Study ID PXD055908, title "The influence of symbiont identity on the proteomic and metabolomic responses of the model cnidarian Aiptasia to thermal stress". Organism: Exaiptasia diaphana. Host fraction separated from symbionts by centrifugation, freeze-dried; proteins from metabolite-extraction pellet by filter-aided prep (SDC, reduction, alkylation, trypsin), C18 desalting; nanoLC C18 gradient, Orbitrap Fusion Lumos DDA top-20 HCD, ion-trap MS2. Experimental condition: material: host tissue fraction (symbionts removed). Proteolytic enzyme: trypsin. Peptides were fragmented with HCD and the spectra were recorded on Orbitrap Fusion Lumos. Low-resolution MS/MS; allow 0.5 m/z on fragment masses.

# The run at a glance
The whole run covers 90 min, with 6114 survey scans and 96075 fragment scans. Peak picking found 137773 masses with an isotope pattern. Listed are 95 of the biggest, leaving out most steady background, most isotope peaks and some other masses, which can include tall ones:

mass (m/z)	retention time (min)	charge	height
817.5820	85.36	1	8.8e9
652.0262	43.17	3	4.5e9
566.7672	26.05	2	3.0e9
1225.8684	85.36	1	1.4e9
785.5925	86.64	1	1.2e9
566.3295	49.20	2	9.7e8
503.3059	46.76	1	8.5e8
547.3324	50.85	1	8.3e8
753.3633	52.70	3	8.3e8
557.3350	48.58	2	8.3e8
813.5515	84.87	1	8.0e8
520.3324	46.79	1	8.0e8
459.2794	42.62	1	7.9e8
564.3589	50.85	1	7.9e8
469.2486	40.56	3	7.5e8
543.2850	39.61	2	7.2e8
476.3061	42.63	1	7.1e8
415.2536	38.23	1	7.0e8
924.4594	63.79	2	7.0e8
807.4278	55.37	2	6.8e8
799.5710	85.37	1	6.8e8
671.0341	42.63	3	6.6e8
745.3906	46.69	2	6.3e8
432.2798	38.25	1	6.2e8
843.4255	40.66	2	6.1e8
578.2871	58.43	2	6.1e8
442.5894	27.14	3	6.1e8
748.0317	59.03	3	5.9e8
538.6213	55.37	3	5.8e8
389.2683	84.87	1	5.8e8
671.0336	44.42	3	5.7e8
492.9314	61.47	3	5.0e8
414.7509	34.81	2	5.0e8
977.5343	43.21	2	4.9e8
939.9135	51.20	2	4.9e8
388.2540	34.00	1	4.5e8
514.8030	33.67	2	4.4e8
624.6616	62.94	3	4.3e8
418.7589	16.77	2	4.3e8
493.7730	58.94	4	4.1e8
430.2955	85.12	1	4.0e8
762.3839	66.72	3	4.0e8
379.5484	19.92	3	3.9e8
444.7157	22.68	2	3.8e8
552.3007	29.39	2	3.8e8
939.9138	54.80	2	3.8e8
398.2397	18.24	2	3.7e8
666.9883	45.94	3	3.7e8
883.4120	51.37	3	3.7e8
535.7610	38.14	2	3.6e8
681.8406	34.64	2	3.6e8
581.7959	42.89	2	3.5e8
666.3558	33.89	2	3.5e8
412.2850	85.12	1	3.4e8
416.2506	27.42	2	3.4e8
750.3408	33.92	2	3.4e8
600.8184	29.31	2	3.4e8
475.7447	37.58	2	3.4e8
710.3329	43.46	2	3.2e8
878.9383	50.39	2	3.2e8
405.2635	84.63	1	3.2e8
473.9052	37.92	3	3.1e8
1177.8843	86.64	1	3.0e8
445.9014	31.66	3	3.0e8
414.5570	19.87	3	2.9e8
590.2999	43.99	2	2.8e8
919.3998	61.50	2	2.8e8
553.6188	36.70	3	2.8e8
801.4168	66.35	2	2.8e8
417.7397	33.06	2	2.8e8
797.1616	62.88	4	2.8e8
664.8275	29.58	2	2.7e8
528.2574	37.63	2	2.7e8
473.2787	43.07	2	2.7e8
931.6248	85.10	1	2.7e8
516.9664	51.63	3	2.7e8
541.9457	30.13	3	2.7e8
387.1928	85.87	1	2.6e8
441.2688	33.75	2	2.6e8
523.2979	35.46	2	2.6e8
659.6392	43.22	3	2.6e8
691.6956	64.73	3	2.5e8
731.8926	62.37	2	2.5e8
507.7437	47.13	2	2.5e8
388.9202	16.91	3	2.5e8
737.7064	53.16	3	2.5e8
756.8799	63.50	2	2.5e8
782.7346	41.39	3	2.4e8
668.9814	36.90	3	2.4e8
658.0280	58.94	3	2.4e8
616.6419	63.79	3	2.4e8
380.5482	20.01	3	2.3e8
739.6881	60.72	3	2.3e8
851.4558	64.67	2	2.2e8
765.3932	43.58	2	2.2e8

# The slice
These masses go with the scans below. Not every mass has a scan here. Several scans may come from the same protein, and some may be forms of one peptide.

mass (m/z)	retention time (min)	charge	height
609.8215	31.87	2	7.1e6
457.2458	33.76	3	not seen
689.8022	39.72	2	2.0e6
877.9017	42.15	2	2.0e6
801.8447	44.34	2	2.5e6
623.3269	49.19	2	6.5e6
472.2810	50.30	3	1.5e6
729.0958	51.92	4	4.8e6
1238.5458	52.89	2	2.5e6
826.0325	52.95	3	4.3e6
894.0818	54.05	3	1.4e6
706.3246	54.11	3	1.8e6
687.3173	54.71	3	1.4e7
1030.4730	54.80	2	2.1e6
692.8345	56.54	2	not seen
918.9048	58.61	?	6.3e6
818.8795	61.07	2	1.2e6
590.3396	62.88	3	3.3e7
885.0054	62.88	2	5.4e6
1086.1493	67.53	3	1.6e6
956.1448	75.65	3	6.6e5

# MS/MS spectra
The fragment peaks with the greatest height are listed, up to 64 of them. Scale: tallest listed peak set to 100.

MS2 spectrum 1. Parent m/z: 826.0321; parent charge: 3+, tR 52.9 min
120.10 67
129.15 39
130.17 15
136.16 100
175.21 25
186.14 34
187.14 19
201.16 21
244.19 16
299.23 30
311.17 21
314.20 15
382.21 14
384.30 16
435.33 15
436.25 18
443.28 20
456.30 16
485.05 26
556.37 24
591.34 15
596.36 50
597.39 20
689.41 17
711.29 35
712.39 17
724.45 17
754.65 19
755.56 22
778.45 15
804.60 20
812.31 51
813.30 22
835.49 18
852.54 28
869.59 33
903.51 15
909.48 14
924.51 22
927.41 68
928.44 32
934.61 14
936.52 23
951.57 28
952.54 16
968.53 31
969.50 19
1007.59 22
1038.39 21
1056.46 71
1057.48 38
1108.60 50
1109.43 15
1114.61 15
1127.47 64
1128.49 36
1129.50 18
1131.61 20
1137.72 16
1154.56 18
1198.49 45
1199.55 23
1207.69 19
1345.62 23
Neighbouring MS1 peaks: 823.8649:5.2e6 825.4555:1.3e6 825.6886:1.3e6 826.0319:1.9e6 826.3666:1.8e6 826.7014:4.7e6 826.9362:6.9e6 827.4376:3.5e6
What each peak is: y1 = 175.21, y3 = 436.25, y4 = 596.36, y5 = 711.29, y6 = 812.31, y7 = 927.41, y8 = 1056.46, y9 = 1127.47, y10 = 1198.49, y11 = 1345.62, y13^2 = 804.60, b4 = 443.28, b5 = 556.37, b8 = 869.59, b8^2 = 435.33, b9 = 968.53, y7-H2O = 909.48, y8-H2O = 1038.39, b3-H2O = 311.17, b7-NH3 = 724.45, b8-NH3 = 852.54, b9-NH3 = 951.57, b10-NH3 = 1114.61, b10 or y19^2 = 1131.61, imm. F = 120.10, imm. Y = 136.16, y4 iso1 = 597.39, y5 iso1 = 712.39, y6 iso1 = 813.30, y7 iso1 = 928.44, b9-NH3 iso1 = 952.54, b9 iso1 = 969.50, y8 iso1 = 1057.48, y9 iso1 = 1128.49, y10 iso1 = 1199.55
Candidates, best first:
  ITNNLGQQVYFAAEDTDC[Carbamidomethyl]C[Carbamidomethyl]TR, 0.99
Protein: Phospholipid scramblase (A0A913XR34)

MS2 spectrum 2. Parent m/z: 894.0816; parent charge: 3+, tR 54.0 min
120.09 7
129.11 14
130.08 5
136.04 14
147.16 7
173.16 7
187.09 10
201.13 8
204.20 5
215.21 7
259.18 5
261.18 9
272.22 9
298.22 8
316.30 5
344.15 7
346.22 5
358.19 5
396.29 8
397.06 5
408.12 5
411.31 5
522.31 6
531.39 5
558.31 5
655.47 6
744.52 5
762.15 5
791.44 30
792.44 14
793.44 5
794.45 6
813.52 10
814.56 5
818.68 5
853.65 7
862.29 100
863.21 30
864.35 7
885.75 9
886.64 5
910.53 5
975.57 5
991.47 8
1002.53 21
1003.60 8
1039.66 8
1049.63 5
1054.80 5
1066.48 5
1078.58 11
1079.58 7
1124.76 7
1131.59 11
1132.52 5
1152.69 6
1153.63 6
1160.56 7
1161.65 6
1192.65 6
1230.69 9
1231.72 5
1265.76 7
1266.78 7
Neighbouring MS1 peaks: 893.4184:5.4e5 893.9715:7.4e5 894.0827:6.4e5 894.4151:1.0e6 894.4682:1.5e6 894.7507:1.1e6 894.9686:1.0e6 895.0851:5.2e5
What each peak is: y2 = 272.22, y4 = 531.39, y6 = 791.44, y6^2 = 396.29, y7 = 862.29, y8 = 991.47, y9 = 1078.58, y10 = 1192.65, b3^2 = 204.20, b10 = 1160.56, imm. F = 120.09, imm. Y = 136.04, y6 iso1 = 792.44, y7 iso1 = 863.21, y9 iso1 = 1079.58, b10 iso1 = 1161.65
Candidates, best first:
  YKDLEGGSFYLNTNSEAPYC[Carbamidomethyl]VPR, 0.90
Protein: PLAT domain-containing protein (A0A913X1N5)

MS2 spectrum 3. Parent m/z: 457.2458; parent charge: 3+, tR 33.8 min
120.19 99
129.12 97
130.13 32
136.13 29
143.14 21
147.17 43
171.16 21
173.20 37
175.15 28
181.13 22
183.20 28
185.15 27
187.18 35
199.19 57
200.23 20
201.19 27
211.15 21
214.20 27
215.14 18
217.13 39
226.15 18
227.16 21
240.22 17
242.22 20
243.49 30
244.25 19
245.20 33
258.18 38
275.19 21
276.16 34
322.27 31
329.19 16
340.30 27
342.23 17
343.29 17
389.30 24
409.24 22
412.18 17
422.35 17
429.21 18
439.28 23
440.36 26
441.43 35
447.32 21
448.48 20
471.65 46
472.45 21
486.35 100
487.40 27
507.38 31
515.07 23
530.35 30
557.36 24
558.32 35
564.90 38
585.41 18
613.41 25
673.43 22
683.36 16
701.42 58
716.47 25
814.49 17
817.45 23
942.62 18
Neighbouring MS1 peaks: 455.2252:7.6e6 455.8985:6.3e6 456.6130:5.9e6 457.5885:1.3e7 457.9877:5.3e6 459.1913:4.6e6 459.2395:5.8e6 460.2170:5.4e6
What each peak is: y1 = 175.15, y3^2 = 187.18, y5 = 585.41, imm. Y = 136.13
Candidates, best first:
  HYGINAELVTPR, 0.35
Protein: Pyruvate dehydrogenase phosphatase regulatory subunit, mitochondrial-like (A0A913XYU4), if the peptide is right

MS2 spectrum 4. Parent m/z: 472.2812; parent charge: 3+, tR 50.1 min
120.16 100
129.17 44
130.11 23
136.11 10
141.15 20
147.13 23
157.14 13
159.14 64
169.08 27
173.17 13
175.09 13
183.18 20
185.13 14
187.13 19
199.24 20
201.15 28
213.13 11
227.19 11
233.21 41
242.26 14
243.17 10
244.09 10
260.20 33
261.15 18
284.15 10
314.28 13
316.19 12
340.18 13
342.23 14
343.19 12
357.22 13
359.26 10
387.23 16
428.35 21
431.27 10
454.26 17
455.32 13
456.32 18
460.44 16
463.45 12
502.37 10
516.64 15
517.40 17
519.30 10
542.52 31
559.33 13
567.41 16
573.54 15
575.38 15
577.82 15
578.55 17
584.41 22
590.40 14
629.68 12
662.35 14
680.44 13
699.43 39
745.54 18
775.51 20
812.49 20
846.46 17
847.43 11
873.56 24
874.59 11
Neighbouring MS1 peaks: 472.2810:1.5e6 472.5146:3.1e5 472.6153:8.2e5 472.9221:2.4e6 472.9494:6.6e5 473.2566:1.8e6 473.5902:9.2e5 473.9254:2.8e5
What each peak is: y1 = 147.13, y2 = 260.20, y5 = 559.33, y8 = 873.56, y10^2 = 542.52, b11^2 = 578.55, y1-H2O = 129.17, y2-H2O = 242.26, a2 = 233.21, imm. F = 120.16, y8 iso1 = 874.59
Candidates, best first:
  FLAPIKADLGELK, 0.99
Protein: a variant or close relative of PLAT domain-containing protein (A0A913X1N5)

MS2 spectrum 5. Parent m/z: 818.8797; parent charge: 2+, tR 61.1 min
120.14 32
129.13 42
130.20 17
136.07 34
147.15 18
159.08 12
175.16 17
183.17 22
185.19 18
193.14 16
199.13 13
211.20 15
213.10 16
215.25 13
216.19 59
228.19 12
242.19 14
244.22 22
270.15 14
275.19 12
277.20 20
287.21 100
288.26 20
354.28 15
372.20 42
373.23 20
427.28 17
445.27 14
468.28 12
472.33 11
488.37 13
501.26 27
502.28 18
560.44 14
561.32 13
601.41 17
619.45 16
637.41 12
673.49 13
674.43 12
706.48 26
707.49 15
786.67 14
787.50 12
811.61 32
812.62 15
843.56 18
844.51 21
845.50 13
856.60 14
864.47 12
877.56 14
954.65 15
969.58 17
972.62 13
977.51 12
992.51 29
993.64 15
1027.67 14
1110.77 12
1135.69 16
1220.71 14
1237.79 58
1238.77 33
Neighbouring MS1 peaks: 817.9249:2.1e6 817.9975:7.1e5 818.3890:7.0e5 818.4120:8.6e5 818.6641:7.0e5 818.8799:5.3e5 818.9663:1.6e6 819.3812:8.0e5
What each peak is: y1 = 175.16, y4 = 488.37, y5 = 601.41, y7 = 877.56, y8 = 992.51, y10 = 1220.71, b3 = 270.15, a3 = 242.19, imm. F = 120.14, y8 iso1 = 993.64
Candidates, best first:
  GPDM[Oxidation]DIDFEIAEIR, 0.90
Protein: Major facilitator superfamily (MFS) profile domain-containing protein (A0A913WVR4)

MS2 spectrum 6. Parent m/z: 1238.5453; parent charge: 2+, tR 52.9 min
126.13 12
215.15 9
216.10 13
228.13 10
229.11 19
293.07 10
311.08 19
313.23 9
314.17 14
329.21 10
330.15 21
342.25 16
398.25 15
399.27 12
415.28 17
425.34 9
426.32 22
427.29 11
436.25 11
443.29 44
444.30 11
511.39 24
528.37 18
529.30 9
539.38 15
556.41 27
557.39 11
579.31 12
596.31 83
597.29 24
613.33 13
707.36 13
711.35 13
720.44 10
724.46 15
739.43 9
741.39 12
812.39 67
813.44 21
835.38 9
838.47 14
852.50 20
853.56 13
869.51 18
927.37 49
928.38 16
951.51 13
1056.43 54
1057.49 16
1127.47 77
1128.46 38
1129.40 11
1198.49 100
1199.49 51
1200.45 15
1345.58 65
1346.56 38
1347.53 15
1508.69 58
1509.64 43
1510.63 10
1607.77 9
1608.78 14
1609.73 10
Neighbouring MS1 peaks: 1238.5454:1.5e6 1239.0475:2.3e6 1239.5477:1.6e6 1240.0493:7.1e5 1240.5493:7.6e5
Same neutral mass as scan 1, at another charge and at about the same time. The peaks in common include scan 1's y4, y5, y6, y7, y8, y9, y10 and y11.
What each peak is: y3 = 436.25, y4 = 596.31, y5 = 711.35, y6 = 812.39, y7 = 927.37, y8 = 1056.43, y9 = 1127.47, y10 = 1198.49, y11 = 1345.58, y12 = 1508.69, y13 = 1607.77, b2 = 215.15, b3 = 329.21, b4 = 443.29, b5 = 556.41, b6 = 613.33, b7 = 741.39, b8 = 869.51, y4-NH3 = 579.31, b4-H2O = 425.34, b4-NH3 = 426.32, b5-NH3 = 539.38, b7-NH3 = 724.46, b8-NH3 = 852.50, b9-NH3 = 951.51, a4 = 415.28, a5 = 528.37, b4 iso1 = 444.30, b5 iso1 = 557.39, y4 iso1 = 597.29, y6 iso1 = 813.44, b8-NH3 iso1 = 853.56, y7 iso1 = 928.38, y8 iso1 = 1057.49, y9 iso1 = 1128.46, y10 iso1 = 1199.49, y11 iso1 = 1346.56, y12 iso1 = 1509.64
Candidates, best first:
  ITNNLGQQVYFAAEDTDC[Carbamidomethyl]C[Carbamidomethyl]TR, 0.99
Protein: Phospholipid scramblase (A0A913XR34)

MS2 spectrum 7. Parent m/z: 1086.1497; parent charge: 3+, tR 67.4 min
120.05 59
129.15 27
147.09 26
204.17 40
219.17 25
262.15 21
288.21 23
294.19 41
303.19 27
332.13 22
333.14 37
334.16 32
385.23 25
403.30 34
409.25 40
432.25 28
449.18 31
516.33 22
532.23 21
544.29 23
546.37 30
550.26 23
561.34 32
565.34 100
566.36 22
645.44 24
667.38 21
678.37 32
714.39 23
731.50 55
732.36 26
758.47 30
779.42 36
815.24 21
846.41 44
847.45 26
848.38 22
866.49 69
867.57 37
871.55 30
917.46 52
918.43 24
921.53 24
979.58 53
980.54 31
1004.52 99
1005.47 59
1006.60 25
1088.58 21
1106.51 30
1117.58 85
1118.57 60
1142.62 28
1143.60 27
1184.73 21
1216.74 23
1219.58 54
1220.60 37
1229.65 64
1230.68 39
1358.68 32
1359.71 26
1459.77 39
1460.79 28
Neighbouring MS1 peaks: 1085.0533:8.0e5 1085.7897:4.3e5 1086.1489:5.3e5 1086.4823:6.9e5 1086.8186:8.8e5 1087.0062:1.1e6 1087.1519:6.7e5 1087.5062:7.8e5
What each peak is: y1 = 147.09, y2 = 204.17, y3 = 303.19, y4 = 432.25, y5 = 546.37, y7 = 731.50, y8 = 846.41, y9 = 917.46, y10 = 1004.52, y11 = 1117.58, y12 = 1216.74, b5 = 544.29, b9 = 1106.51, b10 = 1219.58, y1-H2O = 129.15, y7-NH3 = 714.39, a5 = 516.33, imm. F = 120.05, y7 iso1 = 732.36, y8 iso1 = 847.45, y9 iso1 = 918.43, y10 iso1 = 1005.47, y11 iso1 = 1118.57, b10 iso1 = 1220.60
Candidates, best first:
  IEGPFC[Carbamidomethyl]QC[Carbamidomethyl]NIC[Carbamidomethyl]GDVEFNVLSADGQNEVGK, 0.99
Protein: Phospholipid scramblase (A0A913XR34)

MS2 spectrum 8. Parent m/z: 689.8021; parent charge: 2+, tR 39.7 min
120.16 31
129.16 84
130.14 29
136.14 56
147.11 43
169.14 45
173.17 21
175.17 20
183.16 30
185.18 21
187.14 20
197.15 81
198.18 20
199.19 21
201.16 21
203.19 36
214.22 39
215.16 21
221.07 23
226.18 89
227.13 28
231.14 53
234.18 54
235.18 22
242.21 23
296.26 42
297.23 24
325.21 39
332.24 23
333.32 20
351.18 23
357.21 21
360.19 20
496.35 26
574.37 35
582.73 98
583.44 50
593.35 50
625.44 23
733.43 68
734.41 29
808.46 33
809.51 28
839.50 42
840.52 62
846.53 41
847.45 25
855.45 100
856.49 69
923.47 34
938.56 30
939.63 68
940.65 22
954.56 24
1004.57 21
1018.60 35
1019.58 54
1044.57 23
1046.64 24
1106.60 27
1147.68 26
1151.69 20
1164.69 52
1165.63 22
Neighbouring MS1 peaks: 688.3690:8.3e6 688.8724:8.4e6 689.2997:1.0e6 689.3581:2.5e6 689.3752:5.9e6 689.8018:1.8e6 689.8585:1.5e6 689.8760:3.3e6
What each peak is: y1 = 147.11, y2 = 234.18, y4 = 496.35, y5 = 593.35, y9 = 923.47, b2 = 221.07, y1-H2O = 129.16, y3-NH3 = 332.24, b2-H2O = 203.19, imm. F = 120.16
Candidates, best first:
  YGSFSDGAPFDSK at M+1, 0.90
Protein: a variant or close relative of PLAT domain-containing protein (A0A913X1N5)

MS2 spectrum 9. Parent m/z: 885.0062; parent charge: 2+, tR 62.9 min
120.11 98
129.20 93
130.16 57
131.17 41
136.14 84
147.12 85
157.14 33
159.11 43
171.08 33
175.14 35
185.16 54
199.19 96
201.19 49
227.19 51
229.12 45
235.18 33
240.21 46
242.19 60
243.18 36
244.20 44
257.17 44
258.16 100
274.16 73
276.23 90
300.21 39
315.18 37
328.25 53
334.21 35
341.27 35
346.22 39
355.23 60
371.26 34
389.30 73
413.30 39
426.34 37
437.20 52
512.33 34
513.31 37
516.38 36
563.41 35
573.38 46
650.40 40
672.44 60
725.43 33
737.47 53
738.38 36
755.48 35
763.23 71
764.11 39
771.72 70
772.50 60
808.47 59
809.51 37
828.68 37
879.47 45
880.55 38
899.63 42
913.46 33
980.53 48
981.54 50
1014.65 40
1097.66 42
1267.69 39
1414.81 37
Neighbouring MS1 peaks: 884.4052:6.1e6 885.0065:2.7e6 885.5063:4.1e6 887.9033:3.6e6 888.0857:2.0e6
What each peak is: y1 = 147.12, y2 = 276.23, y3 = 389.30, y5 = 573.38, y6 = 672.44, y8 = 899.63, y9 = 1014.65, y13 = 1414.81, y15^2 = 828.68, b2 = 227.19, b3 = 355.23, b4 = 426.34, b7 = 755.48, b10 = 1097.66, b12 = 1267.69, b9-H2O = 980.53, a2 = 199.19
Candidates, best first:
  ILQADDVDKVVAIIEK, 0.99
Protein: Proteasome subunit alpha type (A0A913X259)

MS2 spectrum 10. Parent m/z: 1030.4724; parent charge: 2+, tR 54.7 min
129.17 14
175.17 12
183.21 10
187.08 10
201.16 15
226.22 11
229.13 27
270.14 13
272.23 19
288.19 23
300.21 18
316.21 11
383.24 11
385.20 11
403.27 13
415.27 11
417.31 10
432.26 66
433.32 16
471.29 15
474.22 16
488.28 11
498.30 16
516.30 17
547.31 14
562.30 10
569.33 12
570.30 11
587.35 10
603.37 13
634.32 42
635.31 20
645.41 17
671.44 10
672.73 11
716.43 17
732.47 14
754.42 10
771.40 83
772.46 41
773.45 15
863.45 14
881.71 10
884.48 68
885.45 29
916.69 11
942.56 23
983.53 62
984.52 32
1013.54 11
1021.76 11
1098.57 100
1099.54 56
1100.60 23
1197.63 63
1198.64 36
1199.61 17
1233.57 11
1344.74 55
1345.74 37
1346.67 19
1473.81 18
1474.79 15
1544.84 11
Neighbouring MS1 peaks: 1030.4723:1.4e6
What each peak is: y1 = 175.17, y3 = 432.26, y4 = 547.31, y5 = 634.32, y6 = 771.40, y7 = 884.48, y8 = 983.53, y9 = 1098.57, y10 = 1197.63, y11 = 1344.74, y12 = 1473.81, y13 = 1544.84, y16^2 = 916.69, b2 = 229.13, b3 = 300.21, b5 = 516.30, b6 = 587.35, b7 = 716.43, b8 = 863.45, y3-NH3 = 415.27, y6-NH3 = 754.42, b4-H2O = 383.24, b5-H2O = 498.30, b6-H2O = 569.33, a2 = 201.16, a5 = 488.28, y2 or a3 = 272.23, precursor-H2O^2 = 1021.76, y3 iso1 = 433.32, y5 iso1 = 635.31, y6 iso1 = 772.46, y7 iso1 = 885.45, y8 iso1 = 984.52, y9 iso1 = 1099.54, y10 iso1 = 1198.64, y11 iso1 = 1345.74, y12 iso1 = 1474.79
Candidates, best first:
  LDATDAEFVDVIHSDC[Carbamidomethyl]PR, 0.99
Protein: PLAT domain-containing protein (A0A913X1N5)

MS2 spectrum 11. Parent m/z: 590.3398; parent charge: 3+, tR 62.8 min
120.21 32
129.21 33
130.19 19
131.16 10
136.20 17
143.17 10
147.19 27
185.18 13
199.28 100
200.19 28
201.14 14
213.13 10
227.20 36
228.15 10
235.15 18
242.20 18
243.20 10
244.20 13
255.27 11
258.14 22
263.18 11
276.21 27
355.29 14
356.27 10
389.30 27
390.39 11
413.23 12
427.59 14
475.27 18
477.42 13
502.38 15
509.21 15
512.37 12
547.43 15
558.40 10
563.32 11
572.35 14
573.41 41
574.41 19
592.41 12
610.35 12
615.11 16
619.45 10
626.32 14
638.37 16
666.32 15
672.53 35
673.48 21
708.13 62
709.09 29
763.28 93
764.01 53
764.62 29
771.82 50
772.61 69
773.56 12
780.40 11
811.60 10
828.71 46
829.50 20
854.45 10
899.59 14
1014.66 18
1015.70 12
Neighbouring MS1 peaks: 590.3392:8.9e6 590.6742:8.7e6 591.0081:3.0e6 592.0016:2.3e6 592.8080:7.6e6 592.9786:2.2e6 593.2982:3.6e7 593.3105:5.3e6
The same neutral mass as scan 9, in a different charge state and at about the same time. The peaks in common include scan 9's b3, y1, y2, y3, y5, y8, y9 and y15^2.
What each peak is: y1 = 147.19, y2 = 276.21, y3 = 389.30, y4 = 502.38, y5 = 573.41, y8 = 899.59, y9 = 1014.66, y11^2 = 615.11, y13^2 = 708.13, y14^2 = 771.82, y15^2 = 828.71, b2 = 227.20, b3 = 355.29, y1-H2O = 129.21, y2-H2O = 258.14, b6-H2O = 638.37, a2 = 199.28, y6 or y12^2 = 672.53, y5 iso1 = 574.41, y9 iso1 = 1015.70
Candidates, best first:
  ILQADDVDKVVAIIEK, 0.99
Protein: Proteasome subunit alpha type (A0A913X259)

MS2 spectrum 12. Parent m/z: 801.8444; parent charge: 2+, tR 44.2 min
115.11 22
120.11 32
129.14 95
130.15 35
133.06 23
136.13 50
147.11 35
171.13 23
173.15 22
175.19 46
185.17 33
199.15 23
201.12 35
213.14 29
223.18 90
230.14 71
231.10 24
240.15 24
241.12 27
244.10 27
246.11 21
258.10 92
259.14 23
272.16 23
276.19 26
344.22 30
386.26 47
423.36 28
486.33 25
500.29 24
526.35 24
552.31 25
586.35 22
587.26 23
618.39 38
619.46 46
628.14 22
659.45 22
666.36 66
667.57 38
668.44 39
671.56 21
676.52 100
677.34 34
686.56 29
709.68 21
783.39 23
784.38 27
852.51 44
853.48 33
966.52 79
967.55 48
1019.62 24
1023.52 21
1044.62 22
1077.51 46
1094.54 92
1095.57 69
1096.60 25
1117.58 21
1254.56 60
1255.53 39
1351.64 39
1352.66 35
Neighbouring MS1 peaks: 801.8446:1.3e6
What each peak is: y1 = 175.19, y2 = 276.19, y3 = 423.36, y4 = 552.31, y5 = 666.36, y6 = 852.51, y7 = 966.52, y8 = 1094.54, y9 = 1254.56, y9^2 = 628.14, y10 = 1351.64, y10^2 = 676.52, a2 = 223.18, imm. F = 120.11, imm. Y = 136.13, y7 iso1 = 967.55, y8 iso1 = 1095.57, y9 iso1 = 1255.53, y10 iso1 = 1352.66
Candidates, best first:
  SYPC[Carbamidomethyl]QNWNEFTR at M+1, 0.99
Protein: PLAT domain-containing protein (A0A913X1N5)

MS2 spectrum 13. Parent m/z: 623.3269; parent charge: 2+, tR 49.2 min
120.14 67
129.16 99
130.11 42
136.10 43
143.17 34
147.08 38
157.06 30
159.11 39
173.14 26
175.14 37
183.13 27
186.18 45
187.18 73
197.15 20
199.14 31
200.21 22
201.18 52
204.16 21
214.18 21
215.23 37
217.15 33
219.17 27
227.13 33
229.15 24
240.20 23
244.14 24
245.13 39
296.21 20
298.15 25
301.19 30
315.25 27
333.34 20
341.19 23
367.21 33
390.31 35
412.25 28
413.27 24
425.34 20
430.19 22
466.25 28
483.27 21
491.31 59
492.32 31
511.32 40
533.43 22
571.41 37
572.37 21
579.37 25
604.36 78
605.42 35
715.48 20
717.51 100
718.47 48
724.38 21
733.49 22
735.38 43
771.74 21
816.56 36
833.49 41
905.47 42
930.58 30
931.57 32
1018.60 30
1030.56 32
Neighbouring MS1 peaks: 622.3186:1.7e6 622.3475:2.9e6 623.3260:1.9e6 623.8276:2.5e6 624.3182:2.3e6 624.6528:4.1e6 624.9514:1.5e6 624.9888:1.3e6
What each peak is: y1 = 147.08, y2 = 333.34, y3 = 390.31, y4 = 491.31, y5 = 604.36, y6 = 717.51, y7 = 816.56, y8 = 930.58, b2 = 245.13, b4 = 430.19, y1-H2O = 129.16, y2-H2O = 315.25, b2-H2O = 227.13, b3-H2O = 298.15, b4-H2O = 412.25, a2 = 217.15, imm. W = 159.11, y5 iso1 = 605.42, y6 iso1 = 718.47
Candidates, best first:
  EDANVIITGWK, 0.99
Protein: PLAT domain-containing protein (A0A913X1N5)

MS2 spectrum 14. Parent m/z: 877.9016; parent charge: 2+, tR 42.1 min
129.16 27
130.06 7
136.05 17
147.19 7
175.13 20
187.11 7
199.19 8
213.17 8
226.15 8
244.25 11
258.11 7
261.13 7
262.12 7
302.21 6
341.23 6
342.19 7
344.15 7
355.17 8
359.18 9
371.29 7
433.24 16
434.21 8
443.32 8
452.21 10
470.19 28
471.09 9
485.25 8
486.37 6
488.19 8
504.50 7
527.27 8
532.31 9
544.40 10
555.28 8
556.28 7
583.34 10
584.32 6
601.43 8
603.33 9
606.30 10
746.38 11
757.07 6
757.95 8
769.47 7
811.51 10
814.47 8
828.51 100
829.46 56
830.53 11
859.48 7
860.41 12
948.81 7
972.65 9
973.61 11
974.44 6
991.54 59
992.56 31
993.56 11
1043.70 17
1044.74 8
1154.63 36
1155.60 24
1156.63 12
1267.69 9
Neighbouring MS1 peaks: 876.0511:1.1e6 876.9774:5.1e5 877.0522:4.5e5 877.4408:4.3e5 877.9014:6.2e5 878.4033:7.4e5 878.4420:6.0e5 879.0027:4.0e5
What each peak is: y1 = 175.13, y2 = 262.12, y4 = 433.24, y5 = 532.31, y6 = 603.33, y8 = 828.51, y9 = 991.54, y10 = 1154.63, y11 = 1267.69, b2 = 187.11, b3 = 258.11, b5 = 488.19, b6 = 601.43, y2-H2O = 244.25, y3-NH3 = 359.18, y8-NH3 = 811.51, y9-H2O = 973.61, b4-H2O = 355.17, b5-H2O = 470.19, b6-H2O = 583.34, b7-H2O = 746.38, imm. Y = 136.05, b5-H2O iso1 = 471.09, y8 iso1 = 829.46, y9 iso1 = 992.56, y10 iso1 = 1155.60
Candidates, best first:
  EGADDLYYPQAVGNSR, 0.99
Protein: PLAT domain-containing protein (A0A913X1N5)

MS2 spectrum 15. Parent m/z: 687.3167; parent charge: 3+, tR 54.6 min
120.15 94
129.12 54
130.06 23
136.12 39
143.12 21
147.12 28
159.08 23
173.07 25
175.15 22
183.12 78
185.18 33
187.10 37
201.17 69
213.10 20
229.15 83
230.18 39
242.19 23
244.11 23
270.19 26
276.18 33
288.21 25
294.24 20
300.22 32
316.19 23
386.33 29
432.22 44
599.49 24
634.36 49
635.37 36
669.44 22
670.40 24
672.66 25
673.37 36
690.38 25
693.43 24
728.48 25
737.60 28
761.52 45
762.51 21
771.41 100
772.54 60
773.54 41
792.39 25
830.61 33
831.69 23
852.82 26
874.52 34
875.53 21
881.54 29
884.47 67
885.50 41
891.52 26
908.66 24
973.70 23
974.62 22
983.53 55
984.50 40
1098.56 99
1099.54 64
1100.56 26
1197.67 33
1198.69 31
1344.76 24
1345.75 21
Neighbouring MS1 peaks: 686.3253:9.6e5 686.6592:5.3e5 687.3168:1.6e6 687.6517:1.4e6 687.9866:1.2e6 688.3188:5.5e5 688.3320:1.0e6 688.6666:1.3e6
The same neutral mass as scan 10, in a different charge state and at about the same time. Shared peaks include scan 10's y3, y5, y6, y7, y8, y9, y10 and y11.
What each peak is: y1 = 175.15, y3 = 432.22, y5 = 634.36, y6 = 771.41, y6^2 = 386.33, y7 = 884.47, y8 = 983.53, y9 = 1098.56, y10 = 1197.67, y10^2 = 599.49, y11 = 1344.76, y12^2 = 737.60, y14^2 = 830.61, b2 = 229.15, b3 = 300.22, b6^2 = 294.24, y12-H2O^2 = 728.48, a2 = 201.17, imm. F = 120.15, y6 iso1 = 772.54, y7 iso1 = 885.50, y8 iso1 = 984.50, y9 iso1 = 1099.54, y10 iso1 = 1198.69, y11 iso1 = 1345.75
Candidates, best first:
  LDATDAEFVDVIHSDC[Carbamidomethyl]PR, 0.99
Protein: PLAT domain-containing protein (A0A913X1N5)

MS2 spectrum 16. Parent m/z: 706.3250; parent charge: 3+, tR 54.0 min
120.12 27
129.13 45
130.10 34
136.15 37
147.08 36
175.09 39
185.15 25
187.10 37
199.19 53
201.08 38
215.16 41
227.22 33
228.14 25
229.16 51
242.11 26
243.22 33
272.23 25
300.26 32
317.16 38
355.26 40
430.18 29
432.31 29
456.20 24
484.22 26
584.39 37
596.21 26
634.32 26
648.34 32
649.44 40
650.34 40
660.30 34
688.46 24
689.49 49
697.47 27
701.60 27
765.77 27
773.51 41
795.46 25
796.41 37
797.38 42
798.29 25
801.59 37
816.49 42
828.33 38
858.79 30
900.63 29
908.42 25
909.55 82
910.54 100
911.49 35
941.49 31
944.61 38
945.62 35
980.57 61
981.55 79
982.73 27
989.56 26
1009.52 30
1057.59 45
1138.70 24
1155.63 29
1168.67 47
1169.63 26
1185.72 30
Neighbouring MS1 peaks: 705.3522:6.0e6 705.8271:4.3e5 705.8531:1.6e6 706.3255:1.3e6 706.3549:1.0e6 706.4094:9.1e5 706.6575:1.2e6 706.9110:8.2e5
Relative to scan 10, the neutral mass is about 57.02 Da heavier. The peaks in common include that scan's b2, b3, y1, y3 and y5. Shifted by that mass: that scan's y6 to 828.33, y7 to 941.49, y9 to 1155.63.
What each peak is: y1 = 175.09, y2 = 272.23, y3 = 432.31, y5 = 634.32, y6 = 828.33, y7 = 941.49, y9 = 1155.63, y11^2 = 701.60, y12^2 = 765.77, y13^2 = 801.59, y14^2 = 858.79, y15^2 = 909.55, b2 = 229.16, b3 = 300.26, y15-H2O^2 = 900.63, a2 = 201.08, imm. F = 120.12
Candidates, best first:
  LDATDAEFVDVIH[Carbamidomethyl]SDC[Carbamidomethyl]PR, 0.90
Protein: PLAT domain-containing protein (A0A913X1N5)

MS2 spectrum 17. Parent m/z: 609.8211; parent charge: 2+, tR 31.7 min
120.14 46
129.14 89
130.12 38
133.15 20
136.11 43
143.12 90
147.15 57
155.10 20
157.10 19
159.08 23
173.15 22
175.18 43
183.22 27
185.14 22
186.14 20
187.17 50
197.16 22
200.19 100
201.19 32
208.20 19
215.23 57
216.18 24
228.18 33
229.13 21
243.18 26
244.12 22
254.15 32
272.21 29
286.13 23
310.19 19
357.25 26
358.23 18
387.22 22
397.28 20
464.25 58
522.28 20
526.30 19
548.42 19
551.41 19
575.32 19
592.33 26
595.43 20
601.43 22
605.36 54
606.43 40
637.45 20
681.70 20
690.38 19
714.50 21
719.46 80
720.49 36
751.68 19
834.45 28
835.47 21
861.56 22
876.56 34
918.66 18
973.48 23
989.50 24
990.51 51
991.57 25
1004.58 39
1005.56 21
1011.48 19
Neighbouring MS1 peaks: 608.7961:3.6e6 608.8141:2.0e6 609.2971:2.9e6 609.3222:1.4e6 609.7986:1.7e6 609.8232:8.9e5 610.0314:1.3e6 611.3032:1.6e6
What each peak is: y1 = 147.15, y2 = 310.19, y4 = 464.25, y5 = 551.41, y7 = 719.46, y8 = 834.45, y10 = 1004.58, b2 = 215.23, b3 = 272.21, y1-H2O = 129.14, b2-H2O = 197.16, b3-H2O = 254.15, a2 = 187.17, a4 = 357.25, imm. Y = 136.11, y7 iso1 = 720.49, y10 iso1 = 1005.56
Candidates, best first:
  ITGLDPASPGYK, 0.99
Protein: PLAT domain-containing protein (A0A913X1N5)

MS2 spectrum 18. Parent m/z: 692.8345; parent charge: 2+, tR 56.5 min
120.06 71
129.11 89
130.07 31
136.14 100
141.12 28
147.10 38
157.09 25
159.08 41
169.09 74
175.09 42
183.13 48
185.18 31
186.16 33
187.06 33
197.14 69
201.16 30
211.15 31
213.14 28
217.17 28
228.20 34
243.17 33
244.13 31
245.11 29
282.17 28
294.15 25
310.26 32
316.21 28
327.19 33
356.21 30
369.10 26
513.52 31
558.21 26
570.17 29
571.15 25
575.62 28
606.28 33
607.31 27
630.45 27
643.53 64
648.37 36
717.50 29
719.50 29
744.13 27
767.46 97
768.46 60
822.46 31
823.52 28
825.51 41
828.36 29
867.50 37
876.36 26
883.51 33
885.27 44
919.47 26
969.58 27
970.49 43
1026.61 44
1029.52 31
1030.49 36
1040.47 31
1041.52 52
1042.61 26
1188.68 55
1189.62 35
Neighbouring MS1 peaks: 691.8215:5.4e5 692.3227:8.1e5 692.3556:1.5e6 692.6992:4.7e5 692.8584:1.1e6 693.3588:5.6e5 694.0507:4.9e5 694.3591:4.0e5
What each peak is: no ion series assigned
Candidates, best first: none found

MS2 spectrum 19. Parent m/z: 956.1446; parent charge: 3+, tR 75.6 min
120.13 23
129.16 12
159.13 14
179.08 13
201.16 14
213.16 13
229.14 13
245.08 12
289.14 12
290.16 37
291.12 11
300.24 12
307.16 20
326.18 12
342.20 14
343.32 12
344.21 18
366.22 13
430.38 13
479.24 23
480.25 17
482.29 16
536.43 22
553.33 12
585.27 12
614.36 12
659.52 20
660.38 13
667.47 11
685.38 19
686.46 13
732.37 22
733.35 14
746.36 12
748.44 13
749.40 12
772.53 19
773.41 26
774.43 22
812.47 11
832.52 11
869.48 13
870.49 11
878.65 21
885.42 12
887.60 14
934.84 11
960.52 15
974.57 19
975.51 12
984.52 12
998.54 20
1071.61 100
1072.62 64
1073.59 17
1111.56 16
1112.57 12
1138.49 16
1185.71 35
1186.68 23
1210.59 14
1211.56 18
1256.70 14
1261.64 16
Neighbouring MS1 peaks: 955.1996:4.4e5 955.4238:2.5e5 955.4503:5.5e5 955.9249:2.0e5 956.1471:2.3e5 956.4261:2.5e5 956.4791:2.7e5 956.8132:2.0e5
What each peak is: y4 = 430.38, y6 = 659.52, y7 = 772.53, y8 = 887.60, y9 = 974.57, y10 = 1071.61, y10^2 = 536.43, y11 = 1185.71, y12 = 1256.70, y17^2 = 878.65, b3 = 344.21, b5 = 585.27, b8 = 812.47, b9 = 998.54, b10 = 1111.56, b3-H2O = 326.18, b16-H2O^2 = 832.52, a2 = 201.16, a6 = 614.36, y17-H2O^2 or y8-H2O = 869.48, imm. W = 159.13, y9 iso1 = 975.51, y10 iso1 = 1072.62, b10 iso1 = 1112.57, y11 iso1 = 1186.68
Candidates, best first:
  IDDLQGGLWLPDEGTANPSDLTQALAR, 0.99
Protein: Pyruvate dehydrogenase phosphatase regulatory subunit, mitochondrial-like (A0A913XYU4)

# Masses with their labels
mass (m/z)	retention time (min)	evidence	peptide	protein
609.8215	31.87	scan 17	ITGLDPASPGYK	PLAT domain-containing protein (A0A913X1N5)
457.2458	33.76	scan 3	HYGINAELVTPR (only a guess)	Pyruvate dehydrogenase phosphatase regulatory subunit, mitochondrial-like (A0A913XYU4), if the peptide is right
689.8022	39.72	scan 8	YGSFSDGAPFDSK at M+1	a variant or close relative of PLAT domain-containing protein (A0A913X1N5)
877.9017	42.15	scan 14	EGADDLYYPQAVGNSR	PLAT domain-containing protein (A0A913X1N5)
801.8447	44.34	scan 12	SYPC[Carbamidomethyl]QNWNEFTR at M+1	PLAT domain-containing protein (A0A913X1N5)
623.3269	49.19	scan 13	EDANVIITGWK	PLAT domain-containing protein (A0A913X1N5)
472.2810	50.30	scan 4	FLAPIKADLGELK	a variant or close relative of PLAT domain-containing protein (A0A913X1N5)
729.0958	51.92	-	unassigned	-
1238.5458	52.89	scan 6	ITNNLGQQVYFAAEDTDC[Carbamidomethyl]C[Carbamidomethyl]TR	Phospholipid scramblase (A0A913XR34)
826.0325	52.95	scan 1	ITNNLGQQVYFAAEDTDC[Carbamidomethyl]C[Carbamidomethyl]TR	Phospholipid scramblase (A0A913XR34)
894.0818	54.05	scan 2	YKDLEGGSFYLNTNSEAPYC[Carbamidomethyl]VPR	PLAT domain-containing protein (A0A913X1N5)
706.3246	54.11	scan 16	LDATDAEFVDVIH[Carbamidomethyl]SDC[Carbamidomethyl]PR	PLAT domain-containing protein (A0A913X1N5)
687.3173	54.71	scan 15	LDATDAEFVDVIHSDC[Carbamidomethyl]PR	PLAT domain-containing protein (A0A913X1N5)
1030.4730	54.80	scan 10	LDATDAEFVDVIHSDC[Carbamidomethyl]PR	PLAT domain-containing protein (A0A913X1N5)
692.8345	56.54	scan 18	unassigned	-
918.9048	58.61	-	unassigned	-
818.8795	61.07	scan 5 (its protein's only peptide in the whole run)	GPDM[Oxidation]DIDFEIAEIR	Major facilitator superfamily (MFS) profile domain-containing protein (A0A913WVR4) (rests on one peptide)
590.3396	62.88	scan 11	ILQADDVDKVVAIIEK	Proteasome subunit alpha type (A0A913X259)
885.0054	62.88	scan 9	ILQADDVDKVVAIIEK	Proteasome subunit alpha type (A0A913X259)
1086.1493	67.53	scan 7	IEGPFC[Carbamidomethyl]QC[Carbamidomethyl]NIC[Carbamidomethyl]GDVEFNVLSADGQNEVGK	Phospholipid scramblase (A0A913XR34)
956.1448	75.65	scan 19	IDDLQGGLWLPDEGTANPSDLTQALAR	Pyruvate dehydrogenase phosphatase regulatory subunit, mitochondrial-like (A0A913XYU4)

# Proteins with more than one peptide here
- Scans 1, 6 and 7: 2 peptides of Phospholipid scramblase (A0A913XR34). These scans cover residues 132-152 and 231-259 of its 315 residues.
- Scans 2, 4, 8, 10, 12, 13, 14, 15, 16 and 17: 8 peptides of PLAT domain-containing protein (A0A913X1N5) or of its close relatives.